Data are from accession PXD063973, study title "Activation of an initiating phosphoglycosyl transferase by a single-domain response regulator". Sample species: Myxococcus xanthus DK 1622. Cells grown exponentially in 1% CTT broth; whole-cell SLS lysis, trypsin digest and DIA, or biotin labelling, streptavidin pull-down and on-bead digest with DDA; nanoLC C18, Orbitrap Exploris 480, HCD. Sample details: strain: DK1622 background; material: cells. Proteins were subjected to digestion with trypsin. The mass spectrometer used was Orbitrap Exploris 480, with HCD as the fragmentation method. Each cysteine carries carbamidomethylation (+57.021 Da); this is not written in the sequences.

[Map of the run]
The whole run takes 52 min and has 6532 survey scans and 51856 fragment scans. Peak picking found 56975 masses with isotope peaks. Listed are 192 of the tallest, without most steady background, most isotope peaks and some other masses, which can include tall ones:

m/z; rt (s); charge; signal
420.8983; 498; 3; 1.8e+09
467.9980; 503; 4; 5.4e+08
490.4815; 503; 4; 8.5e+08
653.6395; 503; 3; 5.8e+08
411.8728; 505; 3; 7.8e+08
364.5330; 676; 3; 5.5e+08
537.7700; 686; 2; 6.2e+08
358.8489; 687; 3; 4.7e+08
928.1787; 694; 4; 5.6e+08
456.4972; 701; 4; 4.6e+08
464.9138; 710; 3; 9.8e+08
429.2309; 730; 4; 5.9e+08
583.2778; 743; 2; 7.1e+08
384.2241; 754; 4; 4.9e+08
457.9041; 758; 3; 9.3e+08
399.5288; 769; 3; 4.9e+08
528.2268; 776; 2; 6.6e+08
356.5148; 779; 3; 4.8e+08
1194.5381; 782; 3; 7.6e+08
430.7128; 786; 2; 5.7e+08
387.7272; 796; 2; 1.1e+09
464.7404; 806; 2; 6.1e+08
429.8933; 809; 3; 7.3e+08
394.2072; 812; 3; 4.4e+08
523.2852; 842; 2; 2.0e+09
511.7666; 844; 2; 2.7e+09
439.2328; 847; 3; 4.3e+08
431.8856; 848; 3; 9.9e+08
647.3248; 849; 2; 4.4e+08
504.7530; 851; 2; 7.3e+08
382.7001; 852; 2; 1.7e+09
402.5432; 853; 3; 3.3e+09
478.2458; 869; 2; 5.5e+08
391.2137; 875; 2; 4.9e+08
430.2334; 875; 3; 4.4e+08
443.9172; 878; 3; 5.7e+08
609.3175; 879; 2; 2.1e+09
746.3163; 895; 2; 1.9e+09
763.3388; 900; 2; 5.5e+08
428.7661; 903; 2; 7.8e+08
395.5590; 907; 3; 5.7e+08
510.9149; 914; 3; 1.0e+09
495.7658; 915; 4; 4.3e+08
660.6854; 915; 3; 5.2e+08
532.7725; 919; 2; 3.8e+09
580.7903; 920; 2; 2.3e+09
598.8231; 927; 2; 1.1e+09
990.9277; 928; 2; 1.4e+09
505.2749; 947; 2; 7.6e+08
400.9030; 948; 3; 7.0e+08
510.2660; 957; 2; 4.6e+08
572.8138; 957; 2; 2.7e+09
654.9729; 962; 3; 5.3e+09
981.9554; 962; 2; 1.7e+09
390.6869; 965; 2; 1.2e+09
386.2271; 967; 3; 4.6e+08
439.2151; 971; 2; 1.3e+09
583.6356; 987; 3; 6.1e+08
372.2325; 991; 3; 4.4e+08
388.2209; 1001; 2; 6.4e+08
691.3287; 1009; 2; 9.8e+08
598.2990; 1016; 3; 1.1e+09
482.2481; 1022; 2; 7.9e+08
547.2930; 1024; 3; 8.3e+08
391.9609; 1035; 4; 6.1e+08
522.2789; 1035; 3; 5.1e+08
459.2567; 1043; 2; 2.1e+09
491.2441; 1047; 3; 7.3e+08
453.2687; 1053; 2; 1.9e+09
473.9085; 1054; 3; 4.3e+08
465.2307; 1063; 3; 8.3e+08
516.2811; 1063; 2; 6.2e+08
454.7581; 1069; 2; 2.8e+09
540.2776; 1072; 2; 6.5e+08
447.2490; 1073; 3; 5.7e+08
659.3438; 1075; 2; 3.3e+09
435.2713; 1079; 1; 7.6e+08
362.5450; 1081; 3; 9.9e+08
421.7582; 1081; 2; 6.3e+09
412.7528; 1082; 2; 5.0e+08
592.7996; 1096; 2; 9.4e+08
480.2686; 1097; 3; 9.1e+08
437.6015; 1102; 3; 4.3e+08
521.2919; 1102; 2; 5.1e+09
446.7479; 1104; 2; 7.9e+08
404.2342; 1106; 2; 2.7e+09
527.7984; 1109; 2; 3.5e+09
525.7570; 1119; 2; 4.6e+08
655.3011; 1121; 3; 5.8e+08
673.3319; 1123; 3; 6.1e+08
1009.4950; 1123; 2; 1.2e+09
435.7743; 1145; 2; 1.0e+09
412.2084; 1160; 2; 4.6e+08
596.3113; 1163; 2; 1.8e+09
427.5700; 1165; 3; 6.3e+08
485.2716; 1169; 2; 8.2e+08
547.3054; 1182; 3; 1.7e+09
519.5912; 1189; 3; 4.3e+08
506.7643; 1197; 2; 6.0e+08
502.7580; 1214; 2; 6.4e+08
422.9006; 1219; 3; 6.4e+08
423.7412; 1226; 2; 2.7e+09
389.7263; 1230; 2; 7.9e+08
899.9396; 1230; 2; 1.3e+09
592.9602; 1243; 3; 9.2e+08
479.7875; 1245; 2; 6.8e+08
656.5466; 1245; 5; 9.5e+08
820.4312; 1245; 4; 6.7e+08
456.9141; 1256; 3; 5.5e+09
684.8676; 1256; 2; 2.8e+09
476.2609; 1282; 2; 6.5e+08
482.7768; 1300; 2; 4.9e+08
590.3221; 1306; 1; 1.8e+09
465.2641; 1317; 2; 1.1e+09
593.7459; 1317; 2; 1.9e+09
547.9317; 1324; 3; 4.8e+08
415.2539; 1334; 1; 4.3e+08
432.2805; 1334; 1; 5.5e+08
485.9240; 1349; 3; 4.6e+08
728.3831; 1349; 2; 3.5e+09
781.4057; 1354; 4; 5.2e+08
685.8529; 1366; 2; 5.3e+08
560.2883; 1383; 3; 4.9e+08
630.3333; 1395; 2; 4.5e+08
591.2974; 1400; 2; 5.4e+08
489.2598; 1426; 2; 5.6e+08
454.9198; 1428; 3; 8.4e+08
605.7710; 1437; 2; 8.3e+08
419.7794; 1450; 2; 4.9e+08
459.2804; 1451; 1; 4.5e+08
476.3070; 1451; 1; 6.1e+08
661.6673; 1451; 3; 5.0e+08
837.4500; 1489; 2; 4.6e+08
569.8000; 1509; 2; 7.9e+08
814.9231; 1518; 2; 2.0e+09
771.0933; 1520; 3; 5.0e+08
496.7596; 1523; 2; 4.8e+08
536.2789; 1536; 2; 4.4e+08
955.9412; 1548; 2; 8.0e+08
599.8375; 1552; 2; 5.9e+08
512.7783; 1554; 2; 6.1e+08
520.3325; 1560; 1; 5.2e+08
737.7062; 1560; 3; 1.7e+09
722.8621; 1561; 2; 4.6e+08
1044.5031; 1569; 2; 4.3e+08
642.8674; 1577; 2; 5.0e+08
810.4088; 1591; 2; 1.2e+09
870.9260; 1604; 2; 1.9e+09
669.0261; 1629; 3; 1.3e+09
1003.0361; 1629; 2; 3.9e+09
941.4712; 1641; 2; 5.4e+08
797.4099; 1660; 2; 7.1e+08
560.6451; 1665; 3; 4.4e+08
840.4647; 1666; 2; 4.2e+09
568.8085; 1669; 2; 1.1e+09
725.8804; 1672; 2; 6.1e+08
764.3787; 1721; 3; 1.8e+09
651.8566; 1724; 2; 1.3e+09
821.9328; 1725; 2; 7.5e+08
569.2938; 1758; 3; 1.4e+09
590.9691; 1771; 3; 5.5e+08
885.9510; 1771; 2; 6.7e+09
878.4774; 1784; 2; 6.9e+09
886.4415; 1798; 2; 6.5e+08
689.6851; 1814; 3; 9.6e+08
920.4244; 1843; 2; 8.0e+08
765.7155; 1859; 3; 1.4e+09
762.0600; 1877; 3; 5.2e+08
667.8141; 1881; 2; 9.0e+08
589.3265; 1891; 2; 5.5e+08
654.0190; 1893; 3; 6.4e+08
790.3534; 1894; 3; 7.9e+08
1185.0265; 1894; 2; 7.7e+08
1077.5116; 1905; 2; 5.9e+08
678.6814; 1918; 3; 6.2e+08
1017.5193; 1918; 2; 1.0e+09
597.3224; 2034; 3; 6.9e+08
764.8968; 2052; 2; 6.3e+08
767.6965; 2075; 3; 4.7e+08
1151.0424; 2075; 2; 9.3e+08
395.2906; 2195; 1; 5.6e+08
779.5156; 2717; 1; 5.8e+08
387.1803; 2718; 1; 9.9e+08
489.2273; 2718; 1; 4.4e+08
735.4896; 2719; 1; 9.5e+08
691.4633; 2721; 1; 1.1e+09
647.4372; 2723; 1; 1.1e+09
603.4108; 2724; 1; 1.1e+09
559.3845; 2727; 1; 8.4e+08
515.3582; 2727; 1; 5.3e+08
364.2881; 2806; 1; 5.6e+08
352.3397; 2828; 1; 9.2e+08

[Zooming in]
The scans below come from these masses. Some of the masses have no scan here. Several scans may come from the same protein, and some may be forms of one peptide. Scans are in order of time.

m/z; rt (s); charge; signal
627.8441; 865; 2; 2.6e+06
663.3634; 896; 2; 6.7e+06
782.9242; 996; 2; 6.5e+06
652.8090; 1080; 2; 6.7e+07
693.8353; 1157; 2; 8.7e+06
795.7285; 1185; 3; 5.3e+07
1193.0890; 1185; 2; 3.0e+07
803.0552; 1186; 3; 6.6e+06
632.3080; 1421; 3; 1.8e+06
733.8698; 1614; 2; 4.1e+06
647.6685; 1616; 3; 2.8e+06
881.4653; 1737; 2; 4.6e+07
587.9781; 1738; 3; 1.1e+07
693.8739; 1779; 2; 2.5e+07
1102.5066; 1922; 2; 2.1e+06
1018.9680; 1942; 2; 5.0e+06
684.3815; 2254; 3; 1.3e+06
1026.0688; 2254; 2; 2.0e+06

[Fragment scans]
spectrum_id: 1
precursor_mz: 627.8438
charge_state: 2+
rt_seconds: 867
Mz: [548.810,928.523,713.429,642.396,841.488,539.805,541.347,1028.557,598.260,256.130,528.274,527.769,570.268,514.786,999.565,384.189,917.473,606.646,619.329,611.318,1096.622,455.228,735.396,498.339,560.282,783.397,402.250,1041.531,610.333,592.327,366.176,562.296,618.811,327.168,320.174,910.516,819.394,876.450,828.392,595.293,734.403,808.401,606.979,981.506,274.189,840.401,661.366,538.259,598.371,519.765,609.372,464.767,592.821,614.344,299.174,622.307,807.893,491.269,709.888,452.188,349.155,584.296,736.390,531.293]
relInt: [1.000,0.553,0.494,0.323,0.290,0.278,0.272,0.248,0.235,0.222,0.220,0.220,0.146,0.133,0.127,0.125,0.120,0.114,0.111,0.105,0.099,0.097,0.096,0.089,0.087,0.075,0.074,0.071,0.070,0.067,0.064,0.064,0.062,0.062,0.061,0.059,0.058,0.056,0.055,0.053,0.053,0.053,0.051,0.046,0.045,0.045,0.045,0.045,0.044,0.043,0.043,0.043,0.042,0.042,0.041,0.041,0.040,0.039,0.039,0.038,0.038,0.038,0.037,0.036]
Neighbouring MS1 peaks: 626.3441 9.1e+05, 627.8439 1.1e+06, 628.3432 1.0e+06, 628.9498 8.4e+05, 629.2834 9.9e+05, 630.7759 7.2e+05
Candidate peptides: {"ASPASQATPVAVR": "99%"}
Source protein: Iron-sulfur cluster assembly accessory protein (HNV28_07690, A0A7Y4MPT8)
Fragment ions: 256.130 is b3 | 274.189 is y2 | 299.174 is a4 | 327.168 is b4 | 384.189 is int PASQ | 455.228 is int PASQA | 464.767 is y9²⁺ | 539.805 is y11-H2O²⁺ | 541.347 is y5 | 548.810 is y11²⁺ | 592.327 is y12²⁺ | 595.293 is b7-H2O | 619.329 is p-NH3²⁺ | 642.396 is y6 | 713.429 is y7 | 841.488 is y8 | 910.516 is y9-H2O | 928.523 is y9 | 981.506 is b11 | 999.565 is y10 | 1096.622 is y11

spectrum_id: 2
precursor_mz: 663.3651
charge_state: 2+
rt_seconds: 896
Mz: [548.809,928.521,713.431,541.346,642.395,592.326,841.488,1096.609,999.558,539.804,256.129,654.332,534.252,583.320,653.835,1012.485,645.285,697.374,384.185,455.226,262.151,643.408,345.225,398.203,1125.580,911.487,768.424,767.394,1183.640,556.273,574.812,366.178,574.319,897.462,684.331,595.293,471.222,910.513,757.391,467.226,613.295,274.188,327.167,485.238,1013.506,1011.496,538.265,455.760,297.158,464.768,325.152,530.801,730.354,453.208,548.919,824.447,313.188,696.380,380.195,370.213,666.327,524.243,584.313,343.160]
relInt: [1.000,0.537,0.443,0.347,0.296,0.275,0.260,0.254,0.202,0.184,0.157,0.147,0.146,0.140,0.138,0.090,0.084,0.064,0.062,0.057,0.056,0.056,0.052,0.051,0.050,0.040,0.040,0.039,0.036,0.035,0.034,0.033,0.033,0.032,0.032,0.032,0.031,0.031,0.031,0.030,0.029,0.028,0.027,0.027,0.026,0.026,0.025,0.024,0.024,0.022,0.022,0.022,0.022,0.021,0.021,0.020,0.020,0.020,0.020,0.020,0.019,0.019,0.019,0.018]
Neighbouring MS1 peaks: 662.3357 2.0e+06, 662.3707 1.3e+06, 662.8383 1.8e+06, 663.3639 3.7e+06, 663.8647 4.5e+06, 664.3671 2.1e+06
Compared with scan 1, the neutral mass is about 71.04 Da heavier. Recurring here: scan 1's y7, y8, y9, y9²⁺, y10, y11, y11²⁺ and y12²⁺. Moved by the same mass: scan 1's b3 to 327.167 (b4 here), b4 to 398.203 (b5 here).
Candidate peptides: {"AASPASQATPVAVR": "99%"}
Source protein: Iron-sulfur cluster assembly accessory protein (HNV28_07690, A0A7Y4MPT8)
Fragment ions: 256.129 is int ASP | 274.188 is y2 | 327.167 is b4 | 343.160 is int SPAS | 345.225 is y3 | 380.195 is b5-H2O | 384.185 is int PASQ | 398.203 is b5 | 455.226 is int PASQA | 455.760 is y9-H2O²⁺ | 464.768 is y9²⁺ | 467.226 is b6-H2O | 485.238 is b6 | 539.804 is y11-H2O²⁺ | 541.346 is y5 | 548.809 is y11²⁺ | 556.273 is int PASQAT | 583.320 is y12-H2O²⁺ | 592.326 is y12²⁺ | 613.295 is b7 | 642.395 is y6 | 666.327 is b8-H2O | 684.331 is b8 | 713.431 is y7 | 841.488 is y8 | 910.513 is y9-H2O | 911.487 is y9-NH3 | 928.521 is y9 | 999.558 is y10 | 1096.609 is y11 | 1183.640 is y12

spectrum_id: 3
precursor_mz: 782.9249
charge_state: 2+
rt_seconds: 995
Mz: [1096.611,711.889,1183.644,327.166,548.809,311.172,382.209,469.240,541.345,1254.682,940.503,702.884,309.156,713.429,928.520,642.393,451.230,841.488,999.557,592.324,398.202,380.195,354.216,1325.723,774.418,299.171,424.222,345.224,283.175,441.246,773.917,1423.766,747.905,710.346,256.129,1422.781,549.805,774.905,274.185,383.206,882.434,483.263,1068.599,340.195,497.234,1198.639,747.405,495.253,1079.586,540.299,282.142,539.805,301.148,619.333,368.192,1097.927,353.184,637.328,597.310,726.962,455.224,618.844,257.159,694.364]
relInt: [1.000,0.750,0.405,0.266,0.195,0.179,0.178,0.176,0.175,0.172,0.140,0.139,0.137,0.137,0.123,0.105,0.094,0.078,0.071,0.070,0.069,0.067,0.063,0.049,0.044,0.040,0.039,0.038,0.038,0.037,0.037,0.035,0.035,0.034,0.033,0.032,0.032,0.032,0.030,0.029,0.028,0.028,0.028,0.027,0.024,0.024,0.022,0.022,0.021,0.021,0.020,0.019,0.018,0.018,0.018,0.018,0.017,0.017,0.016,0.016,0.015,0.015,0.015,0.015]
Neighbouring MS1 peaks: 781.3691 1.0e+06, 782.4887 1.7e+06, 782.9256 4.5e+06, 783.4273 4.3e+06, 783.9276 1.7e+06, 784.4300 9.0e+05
Compared with scan 2, this peptide measures about 239.12 Da heavier. The peaks in common include scan 2's y7, y8, y9, y10, y11, y11²⁺, y12 and y12²⁺. Shifted by that mass: scan 2's b5 to 637.328 (b8 here).
Candidate peptides: {"AAPAASPASQATPVAVR": "99%"}
Source protein: Iron-sulfur cluster assembly accessory protein (HNV28_07690, A0A7Y4MPT8)
Fragment ions: 256.129 is int ASP | 257.159 is y2-NH3 | 274.185 is y2 | 283.175 is a4 | 301.148 is int QAT | 311.172 is b4 | 327.166 is int PAAS | 345.224 is y3 | 354.216 is a5 | 382.209 is b5 | 398.202 is int QATP | 424.222 is int PAASP | 441.246 is a6 | 451.230 is b6-H2O | 455.224 is int PASQA | 469.240 is b6 | 495.253 is int PAASPA | 539.805 is y11-H2O²⁺ | 540.299 is y11-NH3²⁺ | 541.345 is y5 | 548.809 is y11²⁺ | 592.324 is y12²⁺ | 618.844 is y13-H2O²⁺ | 619.333 is y13-NH3²⁺ | 637.328 is b8 | 642.393 is y6 | 702.884 is y15-H2O²⁺ | 711.889 is y15²⁺ | 713.429 is y7 | 747.405 is y16²⁺ | 747.905 is y16²⁺ isotope | 773.917 is p-H2O²⁺ | 774.418 is p-NH3²⁺ | 841.488 is y8 | 928.520 is y9 | 999.557 is y10 | 1079.586 is y11-NH3 | 1096.611 is y11 | 1183.644 is y12 | 1254.682 is y13 | 1325.723 is y14 | 1422.781 is y15

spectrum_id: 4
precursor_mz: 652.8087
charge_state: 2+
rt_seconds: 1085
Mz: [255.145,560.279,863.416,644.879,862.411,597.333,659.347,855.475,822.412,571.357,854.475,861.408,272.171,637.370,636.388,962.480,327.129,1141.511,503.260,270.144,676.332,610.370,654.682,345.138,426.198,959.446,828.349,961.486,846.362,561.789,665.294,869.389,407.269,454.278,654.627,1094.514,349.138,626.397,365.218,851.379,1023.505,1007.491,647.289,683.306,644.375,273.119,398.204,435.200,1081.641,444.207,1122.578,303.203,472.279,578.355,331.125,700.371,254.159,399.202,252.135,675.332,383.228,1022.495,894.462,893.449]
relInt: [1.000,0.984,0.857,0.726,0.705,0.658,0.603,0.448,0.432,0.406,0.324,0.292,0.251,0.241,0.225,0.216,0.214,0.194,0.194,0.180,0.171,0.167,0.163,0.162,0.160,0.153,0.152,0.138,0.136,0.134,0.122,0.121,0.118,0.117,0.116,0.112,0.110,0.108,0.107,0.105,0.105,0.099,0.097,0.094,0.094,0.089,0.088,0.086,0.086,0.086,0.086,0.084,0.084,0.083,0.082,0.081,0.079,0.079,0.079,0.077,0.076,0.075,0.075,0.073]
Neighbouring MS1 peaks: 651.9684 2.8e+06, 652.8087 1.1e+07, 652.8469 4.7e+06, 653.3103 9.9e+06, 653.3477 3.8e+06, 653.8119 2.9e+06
Candidate peptides: {"AGDTVWEQDGVK": "90%"}
Source protein: Iron-sulfur cluster assembly accessory protein (HNV28_07690, A0A7Y4MPT8)
Fragment ions: 303.203 is y3 | 327.129 is b4-H2O | 345.138 is b4 | 426.198 is b5-H2O | 444.207 is b5 | 675.332 is y6 | 861.408 is y7 | 869.389 is b8-H2O

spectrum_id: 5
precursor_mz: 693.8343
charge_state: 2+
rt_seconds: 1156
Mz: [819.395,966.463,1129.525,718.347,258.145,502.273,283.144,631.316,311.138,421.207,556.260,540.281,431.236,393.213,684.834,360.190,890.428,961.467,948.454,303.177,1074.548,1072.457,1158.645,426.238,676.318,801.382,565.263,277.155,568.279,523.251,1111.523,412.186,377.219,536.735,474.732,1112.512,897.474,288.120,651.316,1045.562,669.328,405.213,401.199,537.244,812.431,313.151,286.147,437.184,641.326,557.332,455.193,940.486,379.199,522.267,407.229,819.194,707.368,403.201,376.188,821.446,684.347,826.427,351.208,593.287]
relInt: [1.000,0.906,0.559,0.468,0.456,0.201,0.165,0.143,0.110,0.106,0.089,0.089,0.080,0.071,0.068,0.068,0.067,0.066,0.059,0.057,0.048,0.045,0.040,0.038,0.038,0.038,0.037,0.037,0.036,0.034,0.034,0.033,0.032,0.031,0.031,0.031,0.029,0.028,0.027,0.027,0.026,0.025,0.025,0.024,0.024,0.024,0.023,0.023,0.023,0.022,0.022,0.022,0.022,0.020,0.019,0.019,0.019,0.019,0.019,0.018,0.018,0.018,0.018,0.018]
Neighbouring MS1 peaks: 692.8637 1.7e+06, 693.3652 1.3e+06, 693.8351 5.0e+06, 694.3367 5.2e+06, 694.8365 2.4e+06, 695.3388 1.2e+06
Candidate peptides: {"SGIYFTSEAQQR": "99%"}
Source protein: Peptide methionine sulfoxide reductase MsrA (msrA, Q1CWQ0)
Fragment ions: 258.145 is b3 | 277.155 is int IY | 283.144 is int YF-CO | 286.147 is y2-NH3 | 288.120 is int SEA | 303.177 is y2 | 311.138 is int YF | 393.213 is a4 | 401.199 is y7-H2O²⁺ | 403.201 is b4-H2O | 412.186 is int YFT | 421.207 is b4 | 431.236 is y3 | 474.732 is y8-H2O²⁺ | 502.273 is y4 | 540.281 is a5 | 556.260 is y9-H2O²⁺ | 565.263 is y9²⁺ | 568.279 is b5 | 631.316 is y5 | 641.326 is a6 | 651.316 is b6-H2O | 669.328 is b6 | 684.834 is p-H2O²⁺ | 718.347 is y6 | 801.382 is y7-H2O | 819.395 is y7 | 948.454 is y8-H2O | 966.463 is y8 | 1111.523 is y9-H2O | 1129.525 is y9

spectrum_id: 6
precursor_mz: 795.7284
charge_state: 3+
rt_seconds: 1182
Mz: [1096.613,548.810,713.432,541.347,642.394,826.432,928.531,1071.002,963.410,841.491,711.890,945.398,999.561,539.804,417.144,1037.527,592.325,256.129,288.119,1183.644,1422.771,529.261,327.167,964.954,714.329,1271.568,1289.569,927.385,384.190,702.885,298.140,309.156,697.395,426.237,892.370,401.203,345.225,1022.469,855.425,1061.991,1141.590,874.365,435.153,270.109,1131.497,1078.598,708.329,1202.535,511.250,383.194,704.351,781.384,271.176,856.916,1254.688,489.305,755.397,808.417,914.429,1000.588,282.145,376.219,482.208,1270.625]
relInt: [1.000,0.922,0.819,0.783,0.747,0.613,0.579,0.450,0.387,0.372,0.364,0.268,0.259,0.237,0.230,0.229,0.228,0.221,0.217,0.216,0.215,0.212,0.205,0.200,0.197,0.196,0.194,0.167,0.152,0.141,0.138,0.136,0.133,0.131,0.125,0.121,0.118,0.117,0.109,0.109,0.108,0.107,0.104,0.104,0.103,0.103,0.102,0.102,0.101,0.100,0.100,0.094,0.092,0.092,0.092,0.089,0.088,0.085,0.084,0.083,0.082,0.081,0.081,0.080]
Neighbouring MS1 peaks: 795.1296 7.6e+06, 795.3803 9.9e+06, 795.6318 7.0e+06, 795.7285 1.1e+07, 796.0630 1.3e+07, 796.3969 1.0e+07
Against scan 3, the neutral mass is about 820.33 Da heavier. The peaks in common include that scan's y10, y11, y11²⁺, y12, y12²⁺, y13, y15 and y15²⁺. Moved by the same mass: scan 3's b4 to 1131.497 (b12 here), b5 to 1202.535 (b13 here), b6 to 1289.569 (b14 here).
Candidate peptides: {"MDSTPTTSAAPAASPASQATPVAVR": "99%"}
Source protein: Iron-sulfur cluster assembly accessory protein (HNV28_07690, A0A7Y4MPT8)
Fragment ions: 256.129 is int ASP | 271.176 is y5²⁺ | 327.167 is int SAAP | 345.225 is y3 | 384.190 is int PASQ | 417.144 is b4-H2O | 435.153 is b4 | 529.261 is int PTTSAA | 539.804 is y11-H2O²⁺ | 541.347 is y5 | 548.810 is y11²⁺ | 592.325 is y12²⁺ | 642.394 is y6 | 702.885 is y15-H2O²⁺ | 711.890 is y15²⁺ | 713.432 is y7 | 841.491 is y8 | 874.365 is b9-H2O | 892.370 is b9 | 928.531 is y9 | 945.398 is b10-H2O | 963.410 is b10 | 999.561 is y10 | 1078.598 is y11-H2O | 1096.613 is y11 | 1131.497 is b12 | 1183.644 is y12 | 1202.535 is b13 | 1254.688 is y13 | 1271.568 is b14-H2O | 1289.569 is b14 | 1422.771 is y15
Further peaks fit a co-eluting peptide: ADTLKPEAPNPDTDAYAHESELDAHLQTK [z=4] - 288.119 is b3 | 376.219 is y3 | 401.203 is b4 | 489.305 is y4 | 697.395 is y6 | 755.397 is b7 | 826.432 is b8 | 1037.527 is b10 | 1141.590 is y10 | 1270.625 is y11

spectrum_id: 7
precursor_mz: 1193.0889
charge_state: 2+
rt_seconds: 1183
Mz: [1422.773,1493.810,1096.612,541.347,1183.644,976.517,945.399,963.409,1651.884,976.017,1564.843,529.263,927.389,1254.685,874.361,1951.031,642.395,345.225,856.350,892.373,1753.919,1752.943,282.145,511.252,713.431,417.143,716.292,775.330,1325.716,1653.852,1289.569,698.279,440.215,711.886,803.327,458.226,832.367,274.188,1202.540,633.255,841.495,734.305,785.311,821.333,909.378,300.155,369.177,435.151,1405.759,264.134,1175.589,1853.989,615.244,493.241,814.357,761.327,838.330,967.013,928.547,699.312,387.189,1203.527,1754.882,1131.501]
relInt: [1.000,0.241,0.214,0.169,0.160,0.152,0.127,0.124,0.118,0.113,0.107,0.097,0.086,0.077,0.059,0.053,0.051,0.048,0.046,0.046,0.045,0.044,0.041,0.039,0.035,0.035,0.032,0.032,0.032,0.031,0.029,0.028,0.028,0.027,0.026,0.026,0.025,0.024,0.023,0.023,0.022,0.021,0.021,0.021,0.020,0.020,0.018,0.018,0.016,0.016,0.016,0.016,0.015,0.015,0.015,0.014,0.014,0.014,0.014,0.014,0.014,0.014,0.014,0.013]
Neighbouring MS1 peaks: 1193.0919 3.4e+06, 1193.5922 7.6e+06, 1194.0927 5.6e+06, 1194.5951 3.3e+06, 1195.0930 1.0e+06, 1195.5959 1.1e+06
The same neutral mass as scan 6, in a different charge state and at about the same time. The peaks in common include scan 6's y6, y7, y8, y11, y12, y13, y15 and y15²⁺.
Candidate peptides: {"MDSTPTTSAAPAASPASQATPVAVR": "99%"}
Source protein: Iron-sulfur cluster assembly accessory protein (HNV28_07690, A0A7Y4MPT8)
Fragment ions: 274.188 is y2 | 282.145 is int TPT-H2O | 300.155 is int TPT | 345.225 is y3 | 387.189 is int STPT | 417.143 is b4-H2O | 435.151 is b4 | 458.226 is int PTTSA | 529.263 is int PTTSAA | 541.347 is y5 | 615.244 is b6-H2O | 633.255 is b6 | 642.395 is y6 | 711.886 is y15²⁺ | 713.431 is y7 | 716.292 is b7-H2O | 734.305 is b7 | 803.327 is b8-H2O | 821.333 is b8 | 841.495 is y8 | 874.361 is b9-H2O | 892.373 is b9 | 945.399 is b10-H2O | 963.409 is b10 | 967.013 is y21-H2O²⁺ | 976.017 is y21²⁺ | 976.517 is y21²⁺ isotope | 1096.612 is y11 | 1131.501 is b12 | 1183.644 is y12 | 1202.540 is b13 | 1254.685 is y13 | 1289.569 is b14 | 1325.716 is y14 | 1405.759 is y15-NH3 | 1422.773 is y15 | 1493.810 is y16 | 1564.843 is y17 | 1651.884 is y18 | 1752.943 is y19 | 1853.989 is y20 | 1951.031 is y21

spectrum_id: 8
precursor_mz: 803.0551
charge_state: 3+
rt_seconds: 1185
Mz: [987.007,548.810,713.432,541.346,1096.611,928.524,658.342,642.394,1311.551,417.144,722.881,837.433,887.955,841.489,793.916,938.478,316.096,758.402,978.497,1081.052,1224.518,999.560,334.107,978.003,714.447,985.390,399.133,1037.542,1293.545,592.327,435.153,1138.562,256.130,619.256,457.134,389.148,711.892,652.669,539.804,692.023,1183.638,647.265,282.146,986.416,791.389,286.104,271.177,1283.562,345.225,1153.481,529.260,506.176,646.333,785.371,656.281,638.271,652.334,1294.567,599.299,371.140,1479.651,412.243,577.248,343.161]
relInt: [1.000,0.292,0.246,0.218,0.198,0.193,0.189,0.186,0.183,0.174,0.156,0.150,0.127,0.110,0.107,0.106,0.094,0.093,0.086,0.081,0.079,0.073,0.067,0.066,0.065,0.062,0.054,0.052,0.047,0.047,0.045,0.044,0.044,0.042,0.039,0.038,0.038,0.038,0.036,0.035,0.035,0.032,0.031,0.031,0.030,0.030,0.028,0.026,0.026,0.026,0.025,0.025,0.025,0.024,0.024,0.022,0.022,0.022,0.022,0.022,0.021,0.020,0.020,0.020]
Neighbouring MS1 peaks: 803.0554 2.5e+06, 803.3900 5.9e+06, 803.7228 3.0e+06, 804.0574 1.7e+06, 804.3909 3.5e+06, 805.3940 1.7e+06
Candidate peptides: unidentified

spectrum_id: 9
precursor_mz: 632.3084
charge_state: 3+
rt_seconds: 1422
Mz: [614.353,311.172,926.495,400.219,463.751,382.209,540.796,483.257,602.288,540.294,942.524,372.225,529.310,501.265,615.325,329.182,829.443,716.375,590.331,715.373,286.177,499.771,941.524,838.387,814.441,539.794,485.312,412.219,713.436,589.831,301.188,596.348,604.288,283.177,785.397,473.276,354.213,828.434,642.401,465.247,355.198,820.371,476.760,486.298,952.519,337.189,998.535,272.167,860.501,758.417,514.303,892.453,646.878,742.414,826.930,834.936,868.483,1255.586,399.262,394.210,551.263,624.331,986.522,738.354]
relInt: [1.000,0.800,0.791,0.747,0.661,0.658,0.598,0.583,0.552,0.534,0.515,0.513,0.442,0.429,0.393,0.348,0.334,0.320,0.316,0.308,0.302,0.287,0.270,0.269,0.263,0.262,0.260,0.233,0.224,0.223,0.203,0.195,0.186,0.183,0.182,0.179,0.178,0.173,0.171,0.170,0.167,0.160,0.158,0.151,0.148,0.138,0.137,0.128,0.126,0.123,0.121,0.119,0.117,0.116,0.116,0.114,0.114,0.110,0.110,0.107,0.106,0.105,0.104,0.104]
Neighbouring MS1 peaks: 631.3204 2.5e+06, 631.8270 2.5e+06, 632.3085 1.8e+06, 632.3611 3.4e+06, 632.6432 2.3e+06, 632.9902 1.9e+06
Candidate peptides: no peptide assigned
Several fragments fit a peptide of similar m/z: AFRPDAVAIHVLPESGGR [z=3] - 602.288 is y6 | 715.373 is y7 | 814.441 is y8 | 828.434 is b8 | 941.524 is b9

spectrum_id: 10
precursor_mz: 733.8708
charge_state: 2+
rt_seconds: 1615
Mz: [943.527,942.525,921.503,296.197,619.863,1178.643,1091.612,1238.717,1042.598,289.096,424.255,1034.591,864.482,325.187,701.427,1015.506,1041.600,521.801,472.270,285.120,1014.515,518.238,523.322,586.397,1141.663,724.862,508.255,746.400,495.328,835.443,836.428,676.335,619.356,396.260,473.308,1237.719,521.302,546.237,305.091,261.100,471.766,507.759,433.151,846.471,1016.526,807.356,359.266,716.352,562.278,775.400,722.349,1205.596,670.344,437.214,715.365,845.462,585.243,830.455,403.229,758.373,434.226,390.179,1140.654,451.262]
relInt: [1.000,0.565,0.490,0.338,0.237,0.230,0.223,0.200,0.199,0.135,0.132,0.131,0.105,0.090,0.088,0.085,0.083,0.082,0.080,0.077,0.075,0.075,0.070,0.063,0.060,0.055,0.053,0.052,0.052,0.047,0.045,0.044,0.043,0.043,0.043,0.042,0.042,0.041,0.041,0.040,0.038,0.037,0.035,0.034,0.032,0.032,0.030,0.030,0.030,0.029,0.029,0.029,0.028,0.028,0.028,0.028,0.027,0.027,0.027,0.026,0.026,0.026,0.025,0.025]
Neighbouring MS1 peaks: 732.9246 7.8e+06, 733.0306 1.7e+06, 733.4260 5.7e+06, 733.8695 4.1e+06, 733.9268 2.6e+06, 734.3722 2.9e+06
Candidate peptides: {"AGCSGLGYDLNLVK": "99%"}
Source protein: Iron-sulfur cluster assembly accessory protein (HNV28_07690, A0A7Y4MPT8)
Fragment ions: 261.100 is a3 | 289.096 is b3 | 305.091 is int GCS | 359.266 is y3 | 433.151 is b5 | 473.308 is y4 | 518.238 is a6 | 546.237 is b6 | 585.243 is b7-H2O | 586.397 is y5 | 701.427 is y6 | 724.862 is p-H2O²⁺ | 846.471 is y7-H2O | 864.482 is y7 | 921.503 is y8 | 1034.591 is y9 | 1091.612 is y10 | 1178.643 is y11

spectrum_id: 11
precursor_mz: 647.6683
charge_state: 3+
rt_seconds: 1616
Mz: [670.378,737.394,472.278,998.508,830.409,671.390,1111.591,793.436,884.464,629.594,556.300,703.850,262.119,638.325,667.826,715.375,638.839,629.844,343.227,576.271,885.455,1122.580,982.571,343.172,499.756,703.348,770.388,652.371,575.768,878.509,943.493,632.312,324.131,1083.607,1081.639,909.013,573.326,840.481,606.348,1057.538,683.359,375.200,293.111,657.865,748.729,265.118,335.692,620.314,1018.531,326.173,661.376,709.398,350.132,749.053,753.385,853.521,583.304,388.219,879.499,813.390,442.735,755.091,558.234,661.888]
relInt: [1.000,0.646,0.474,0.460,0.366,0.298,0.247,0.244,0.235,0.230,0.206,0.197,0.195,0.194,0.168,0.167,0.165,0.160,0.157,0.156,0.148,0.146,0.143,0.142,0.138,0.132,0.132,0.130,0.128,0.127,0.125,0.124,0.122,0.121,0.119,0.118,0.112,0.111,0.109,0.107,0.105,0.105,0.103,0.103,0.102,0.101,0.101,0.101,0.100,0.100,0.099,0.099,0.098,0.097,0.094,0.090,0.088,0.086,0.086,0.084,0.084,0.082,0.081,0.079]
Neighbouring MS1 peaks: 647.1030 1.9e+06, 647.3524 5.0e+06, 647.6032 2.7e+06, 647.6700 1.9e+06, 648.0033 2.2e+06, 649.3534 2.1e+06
Candidate peptides: {"DARPPTVFNLCPTPEVK": "99%"}
Source protein: Non-ribosomal peptide synthase MxcG (MXAN_3643, Q1D693)
Fragment ions: 262.119 is int FN | 326.173 is int PEV | 335.692 is y6²⁺ | 343.172 is b3 | 375.200 is int FNL | 442.735 is b8²⁺ | 472.278 is y4 | 499.756 is b9²⁺ | 556.300 is b10²⁺ | 573.326 is y5 | 620.314 is b6-H2O | 638.325 is b6 | 652.371 is y6-H2O | 670.378 is y6 | 709.398 is a7 | 737.394 is b7 | 813.390 is y7-NH3 | 830.409 is y7 | 884.464 is b8 | 943.493 is y8 | 998.508 is b9 | 1057.538 is y9 | 1111.591 is b10
Further peaks fit a co-eluting peptide: AHDYALVHQDIAAVVEASRPVPVK [z=4] - 324.131 is b3 | 558.234 is b5 | 770.388 is b7 | 853.521 is y8 | 982.571 is y9 | 1081.639 is y10

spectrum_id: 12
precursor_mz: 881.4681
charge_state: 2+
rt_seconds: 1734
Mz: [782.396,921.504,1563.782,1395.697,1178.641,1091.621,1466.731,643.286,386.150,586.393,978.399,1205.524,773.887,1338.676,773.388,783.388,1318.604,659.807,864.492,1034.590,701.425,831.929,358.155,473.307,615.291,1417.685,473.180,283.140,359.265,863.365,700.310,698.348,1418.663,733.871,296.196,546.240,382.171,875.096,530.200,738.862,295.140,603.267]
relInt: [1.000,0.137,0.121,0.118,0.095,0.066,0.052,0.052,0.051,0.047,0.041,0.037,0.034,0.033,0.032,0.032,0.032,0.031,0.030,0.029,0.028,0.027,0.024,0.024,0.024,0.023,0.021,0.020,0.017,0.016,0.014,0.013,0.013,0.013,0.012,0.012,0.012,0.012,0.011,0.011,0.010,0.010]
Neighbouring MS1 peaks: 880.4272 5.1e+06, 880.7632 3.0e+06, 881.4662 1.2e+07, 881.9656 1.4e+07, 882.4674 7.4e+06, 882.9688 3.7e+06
Against scan 10, this peptide measures about 295.19 Da heavier. Shared peaks include that scan's y4, y5, y6, y7, y8, y9, y10 and y11.
Candidate peptides: {"VVPAGCSGLGYDLNLVK": "99%"}
Source protein: Iron-sulfur cluster assembly accessory protein (HNV28_07690, A0A7Y4MPT8)
Fragment ions: 296.196 is b3 | 359.265 is y3 | 386.150 is int PAGC | 473.180 is int PAGCS | 473.307 is y4 | 530.200 is int PAGCSG | 586.393 is y5 | 698.348 is y13²⁺ | 701.425 is y6 | 733.871 is y14²⁺ | 773.388 is y15-H2O²⁺ | 773.887 is y15-NH3²⁺ | 782.396 is y15²⁺ | 831.929 is y16²⁺ | 864.492 is y7 | 921.504 is y8 | 1034.590 is y9 | 1091.621 is y10 | 1178.641 is y11 | 1338.676 is y12 | 1395.697 is y13 | 1466.731 is y14 | 1563.782 is y15

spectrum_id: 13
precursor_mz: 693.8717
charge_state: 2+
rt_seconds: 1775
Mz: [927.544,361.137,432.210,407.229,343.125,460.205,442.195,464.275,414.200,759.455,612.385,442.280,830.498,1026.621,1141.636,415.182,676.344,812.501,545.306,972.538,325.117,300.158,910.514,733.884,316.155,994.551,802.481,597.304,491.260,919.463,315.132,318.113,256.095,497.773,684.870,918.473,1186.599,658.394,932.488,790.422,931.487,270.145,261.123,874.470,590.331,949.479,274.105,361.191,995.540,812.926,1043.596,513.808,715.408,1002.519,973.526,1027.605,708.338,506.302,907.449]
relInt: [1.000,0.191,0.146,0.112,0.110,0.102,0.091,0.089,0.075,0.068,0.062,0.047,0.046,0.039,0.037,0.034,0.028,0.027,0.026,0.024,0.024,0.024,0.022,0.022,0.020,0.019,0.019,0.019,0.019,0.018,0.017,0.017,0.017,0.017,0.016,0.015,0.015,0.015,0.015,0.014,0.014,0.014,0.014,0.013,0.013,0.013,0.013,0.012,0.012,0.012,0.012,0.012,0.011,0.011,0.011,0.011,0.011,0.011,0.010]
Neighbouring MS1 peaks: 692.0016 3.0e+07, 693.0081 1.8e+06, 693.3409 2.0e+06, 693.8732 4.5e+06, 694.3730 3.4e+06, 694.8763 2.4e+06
Candidate peptides: {"SGTDVPAFGLGPIR": "99%"}
Source protein: Non-ribosomal peptide synthase MxcG (MXAN_3643, Q1D693)
Fragment ions: 256.095 is int GTD-H2O | 274.105 is int GTD | 343.125 is b4-H2O | 361.137 is b4 | 432.210 is a5 | 442.195 is b5-H2O | 442.280 is y4 | 460.205 is b5 | 464.275 is y9²⁺ | 513.808 is y10²⁺ | 612.385 is y6 | 684.870 is p-H2O²⁺ | 759.455 is y7 | 830.498 is y8 | 910.514 is y9-NH3 | 927.544 is y9 | 1026.621 is y10 | 1141.636 is y11

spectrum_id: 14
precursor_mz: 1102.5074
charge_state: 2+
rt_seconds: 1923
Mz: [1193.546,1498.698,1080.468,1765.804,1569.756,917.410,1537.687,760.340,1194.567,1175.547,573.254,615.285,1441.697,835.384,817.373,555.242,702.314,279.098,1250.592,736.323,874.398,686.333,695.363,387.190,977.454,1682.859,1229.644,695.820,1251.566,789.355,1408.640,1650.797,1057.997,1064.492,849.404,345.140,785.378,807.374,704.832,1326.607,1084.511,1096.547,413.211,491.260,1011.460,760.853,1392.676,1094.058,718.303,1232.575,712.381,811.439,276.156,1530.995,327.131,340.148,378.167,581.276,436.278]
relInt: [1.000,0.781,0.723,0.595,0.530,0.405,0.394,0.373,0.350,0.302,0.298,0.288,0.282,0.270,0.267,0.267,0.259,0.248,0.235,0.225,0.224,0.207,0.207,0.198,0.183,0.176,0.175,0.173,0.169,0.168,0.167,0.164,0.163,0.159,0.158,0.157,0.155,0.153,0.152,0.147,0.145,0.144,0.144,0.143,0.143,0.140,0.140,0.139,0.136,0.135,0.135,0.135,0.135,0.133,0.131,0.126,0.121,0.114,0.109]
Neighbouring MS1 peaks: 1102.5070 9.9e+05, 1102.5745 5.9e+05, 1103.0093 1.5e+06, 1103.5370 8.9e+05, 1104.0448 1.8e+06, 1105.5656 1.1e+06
Candidate peptides: {"IASDPMSSQYLGGTEIDYVSA": "99%"}
Source protein: Iron-sulfur cluster assembly accessory protein (HNV28_07690, A0A7Y4MPT8)
Fragment ions: 276.156 is y3 | 345.140 is int GGTE | 378.167 is int DYV | 387.190 is b4 | 615.285 is b6 | 702.314 is b7 | 789.355 is b8 | 917.410 is b9 | 1011.460 is y10 | 1080.468 is b10 | 1175.547 is b11-H2O | 1193.546 is b11 | 1232.575 is b12-H2O | 1250.592 is b12 | 1408.640 is b14 | 1537.687 is b15 | 1650.797 is b16 | 1765.804 is b17

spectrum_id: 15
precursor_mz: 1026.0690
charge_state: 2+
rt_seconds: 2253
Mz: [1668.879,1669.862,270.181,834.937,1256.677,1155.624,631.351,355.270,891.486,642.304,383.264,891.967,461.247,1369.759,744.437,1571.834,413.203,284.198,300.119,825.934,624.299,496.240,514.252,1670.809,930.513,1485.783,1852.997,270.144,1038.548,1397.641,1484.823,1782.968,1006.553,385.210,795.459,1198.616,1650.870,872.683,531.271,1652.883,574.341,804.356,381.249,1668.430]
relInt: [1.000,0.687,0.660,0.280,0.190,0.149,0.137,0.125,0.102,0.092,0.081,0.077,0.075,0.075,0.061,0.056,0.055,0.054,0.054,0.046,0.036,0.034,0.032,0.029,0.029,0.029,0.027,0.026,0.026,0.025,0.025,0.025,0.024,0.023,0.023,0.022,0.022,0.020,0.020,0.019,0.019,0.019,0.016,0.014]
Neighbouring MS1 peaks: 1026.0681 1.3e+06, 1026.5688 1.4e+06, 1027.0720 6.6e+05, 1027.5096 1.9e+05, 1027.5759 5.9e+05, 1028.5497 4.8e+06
Candidate peptides: {"VVALPSDLTQPWLGLSQAR": "99%"}
Source protein: Non-ribosomal peptide synthase MxcG (MXAN_3643, Q1D693)
Fragment ions: 270.181 is b3 | 284.198 is int VAL | 300.119 is int PSD | 355.270 is a4 | 381.249 is int VALP | 383.264 is b4 | 413.203 is int LPSD | 461.247 is y4 | 514.252 is int PSDLT | 574.341 is y5 | 631.351 is y6 | 744.437 is y7 | 795.459 is b8 | 825.934 is y15-H2O²⁺ | 834.937 is y15²⁺ | 891.486 is y16²⁺ | 930.513 is y8 | 1006.553 is b10-H2O | 1155.624 is y10 | 1256.677 is y11 | 1369.759 is y12 | 1571.834 is y14 | 1650.870 is y15-H2O | 1668.879 is y15 | 1852.997 is y17

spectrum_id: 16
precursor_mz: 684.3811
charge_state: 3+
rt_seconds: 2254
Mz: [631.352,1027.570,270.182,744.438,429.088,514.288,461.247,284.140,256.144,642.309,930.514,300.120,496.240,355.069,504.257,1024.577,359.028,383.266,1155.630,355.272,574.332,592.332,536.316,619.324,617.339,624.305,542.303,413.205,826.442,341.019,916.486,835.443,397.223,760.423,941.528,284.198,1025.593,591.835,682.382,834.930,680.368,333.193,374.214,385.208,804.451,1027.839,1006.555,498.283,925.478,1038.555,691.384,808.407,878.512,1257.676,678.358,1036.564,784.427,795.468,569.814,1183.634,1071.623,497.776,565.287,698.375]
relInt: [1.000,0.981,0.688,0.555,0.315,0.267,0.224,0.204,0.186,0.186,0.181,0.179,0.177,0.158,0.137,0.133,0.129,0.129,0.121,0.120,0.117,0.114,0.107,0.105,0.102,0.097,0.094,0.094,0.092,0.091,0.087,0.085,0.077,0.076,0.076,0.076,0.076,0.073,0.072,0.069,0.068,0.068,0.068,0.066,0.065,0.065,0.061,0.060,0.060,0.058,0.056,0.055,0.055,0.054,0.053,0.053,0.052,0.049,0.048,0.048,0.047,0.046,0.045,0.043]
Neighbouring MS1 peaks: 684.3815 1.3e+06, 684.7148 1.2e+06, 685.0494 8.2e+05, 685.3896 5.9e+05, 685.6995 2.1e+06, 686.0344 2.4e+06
Same neutral mass as scan 15, in a different charge state and at about the same time. Recurring here: scan 15's b4, b8, y4, y5, y6, y7, y8 and y10.
Candidate peptides: {"VVALPSDLTQPWLGLSQAR": "99%"}
Source protein: Non-ribosomal peptide synthase MxcG (MXAN_3643, Q1D693)
Fragment ions: 256.144 is int PW-CO | 270.182 is b3 | 284.140 is int PW | 284.198 is int VAL | 300.120 is int PSD | 355.272 is a4 | 374.214 is y3 | 383.266 is b4 | 397.223 is int PWL | 413.205 is int LPSD | 461.247 is y4 | 514.288 is y9²⁺ | 574.332 is y5 | 631.352 is y6 | 642.309 is int PSDLTQ | 682.382 is b7 | 744.438 is y7 | 795.468 is b8 | 930.514 is y8 | 1006.555 is b10-H2O | 1024.577 is b10 | 1027.570 is y9 | 1155.630 is y10

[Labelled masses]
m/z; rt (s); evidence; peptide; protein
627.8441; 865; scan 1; ASPASQATPVAVR; Iron-sulfur cluster assembly accessory protein (A0A7Y4MPT8)
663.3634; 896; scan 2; AASPASQATPVAVR; Iron-sulfur cluster assembly accessory protein (A0A7Y4MPT8)
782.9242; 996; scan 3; AAPAASPASQATPVAVR; Iron-sulfur cluster assembly accessory protein (A0A7Y4MPT8)
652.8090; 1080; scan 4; AGDTVWEQDGVK; Iron-sulfur cluster assembly accessory protein (A0A7Y4MPT8)
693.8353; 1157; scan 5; SGIYFTSEAQQR; msrA
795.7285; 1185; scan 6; MDSTPTTSAAPAASPASQATPVAVR; Iron-sulfur cluster assembly accessory protein (A0A7Y4MPT8)
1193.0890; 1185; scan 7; MDSTPTTSAAPAASPASQATPVAVR; Iron-sulfur cluster assembly accessory protein (A0A7Y4MPT8)
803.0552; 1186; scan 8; not assigned; -
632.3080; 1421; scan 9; not assigned; -
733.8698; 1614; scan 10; AGCSGLGYDLNLVK; Iron-sulfur cluster assembly accessory protein (A0A7Y4MPT8)
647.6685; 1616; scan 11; DARPPTVFNLCPTPEVK; Non-ribosomal peptide synthase MxcG (Q1D693)
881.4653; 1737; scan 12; VVPAGCSGLGYDLNLVK; Iron-sulfur cluster assembly accessory protein (A0A7Y4MPT8)
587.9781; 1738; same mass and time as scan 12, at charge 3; VVPAGCSGLGYDLNLVK; Iron-sulfur cluster assembly accessory protein (A0A7Y4MPT8)
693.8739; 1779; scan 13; SGTDVPAFGLGPIR; Non-ribosomal peptide synthase MxcG (Q1D693)
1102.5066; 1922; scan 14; IASDPMSSQYLGGTEIDYVSA; Iron-sulfur cluster assembly accessory protein (A0A7Y4MPT8)
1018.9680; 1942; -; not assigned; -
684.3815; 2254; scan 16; VVALPSDLTQPWLGLSQAR; Non-ribosomal peptide synthase MxcG (Q1D693)
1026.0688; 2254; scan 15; VVALPSDLTQPWLGLSQAR; Non-ribosomal peptide synthase MxcG (Q1D693)

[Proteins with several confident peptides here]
- Scans 1, 2, 3, 4, 6, 7, 10, 12 and 14: 8 peptides of Iron-sulfur cluster assembly accessory protein (HNV28_07690, A0A7Y4MPT8). These scans cover residues 1-25, 52-68 and 72-104 of its 129 residues.
- Scans 11, 13, 15 and 16: 3 peptides of Non-ribosomal peptide synthase MxcG (MXAN_3643, Q1D693). These scans cover residues 1144-1162, 1327-1343 and 1390-1403 of its 1454 residues.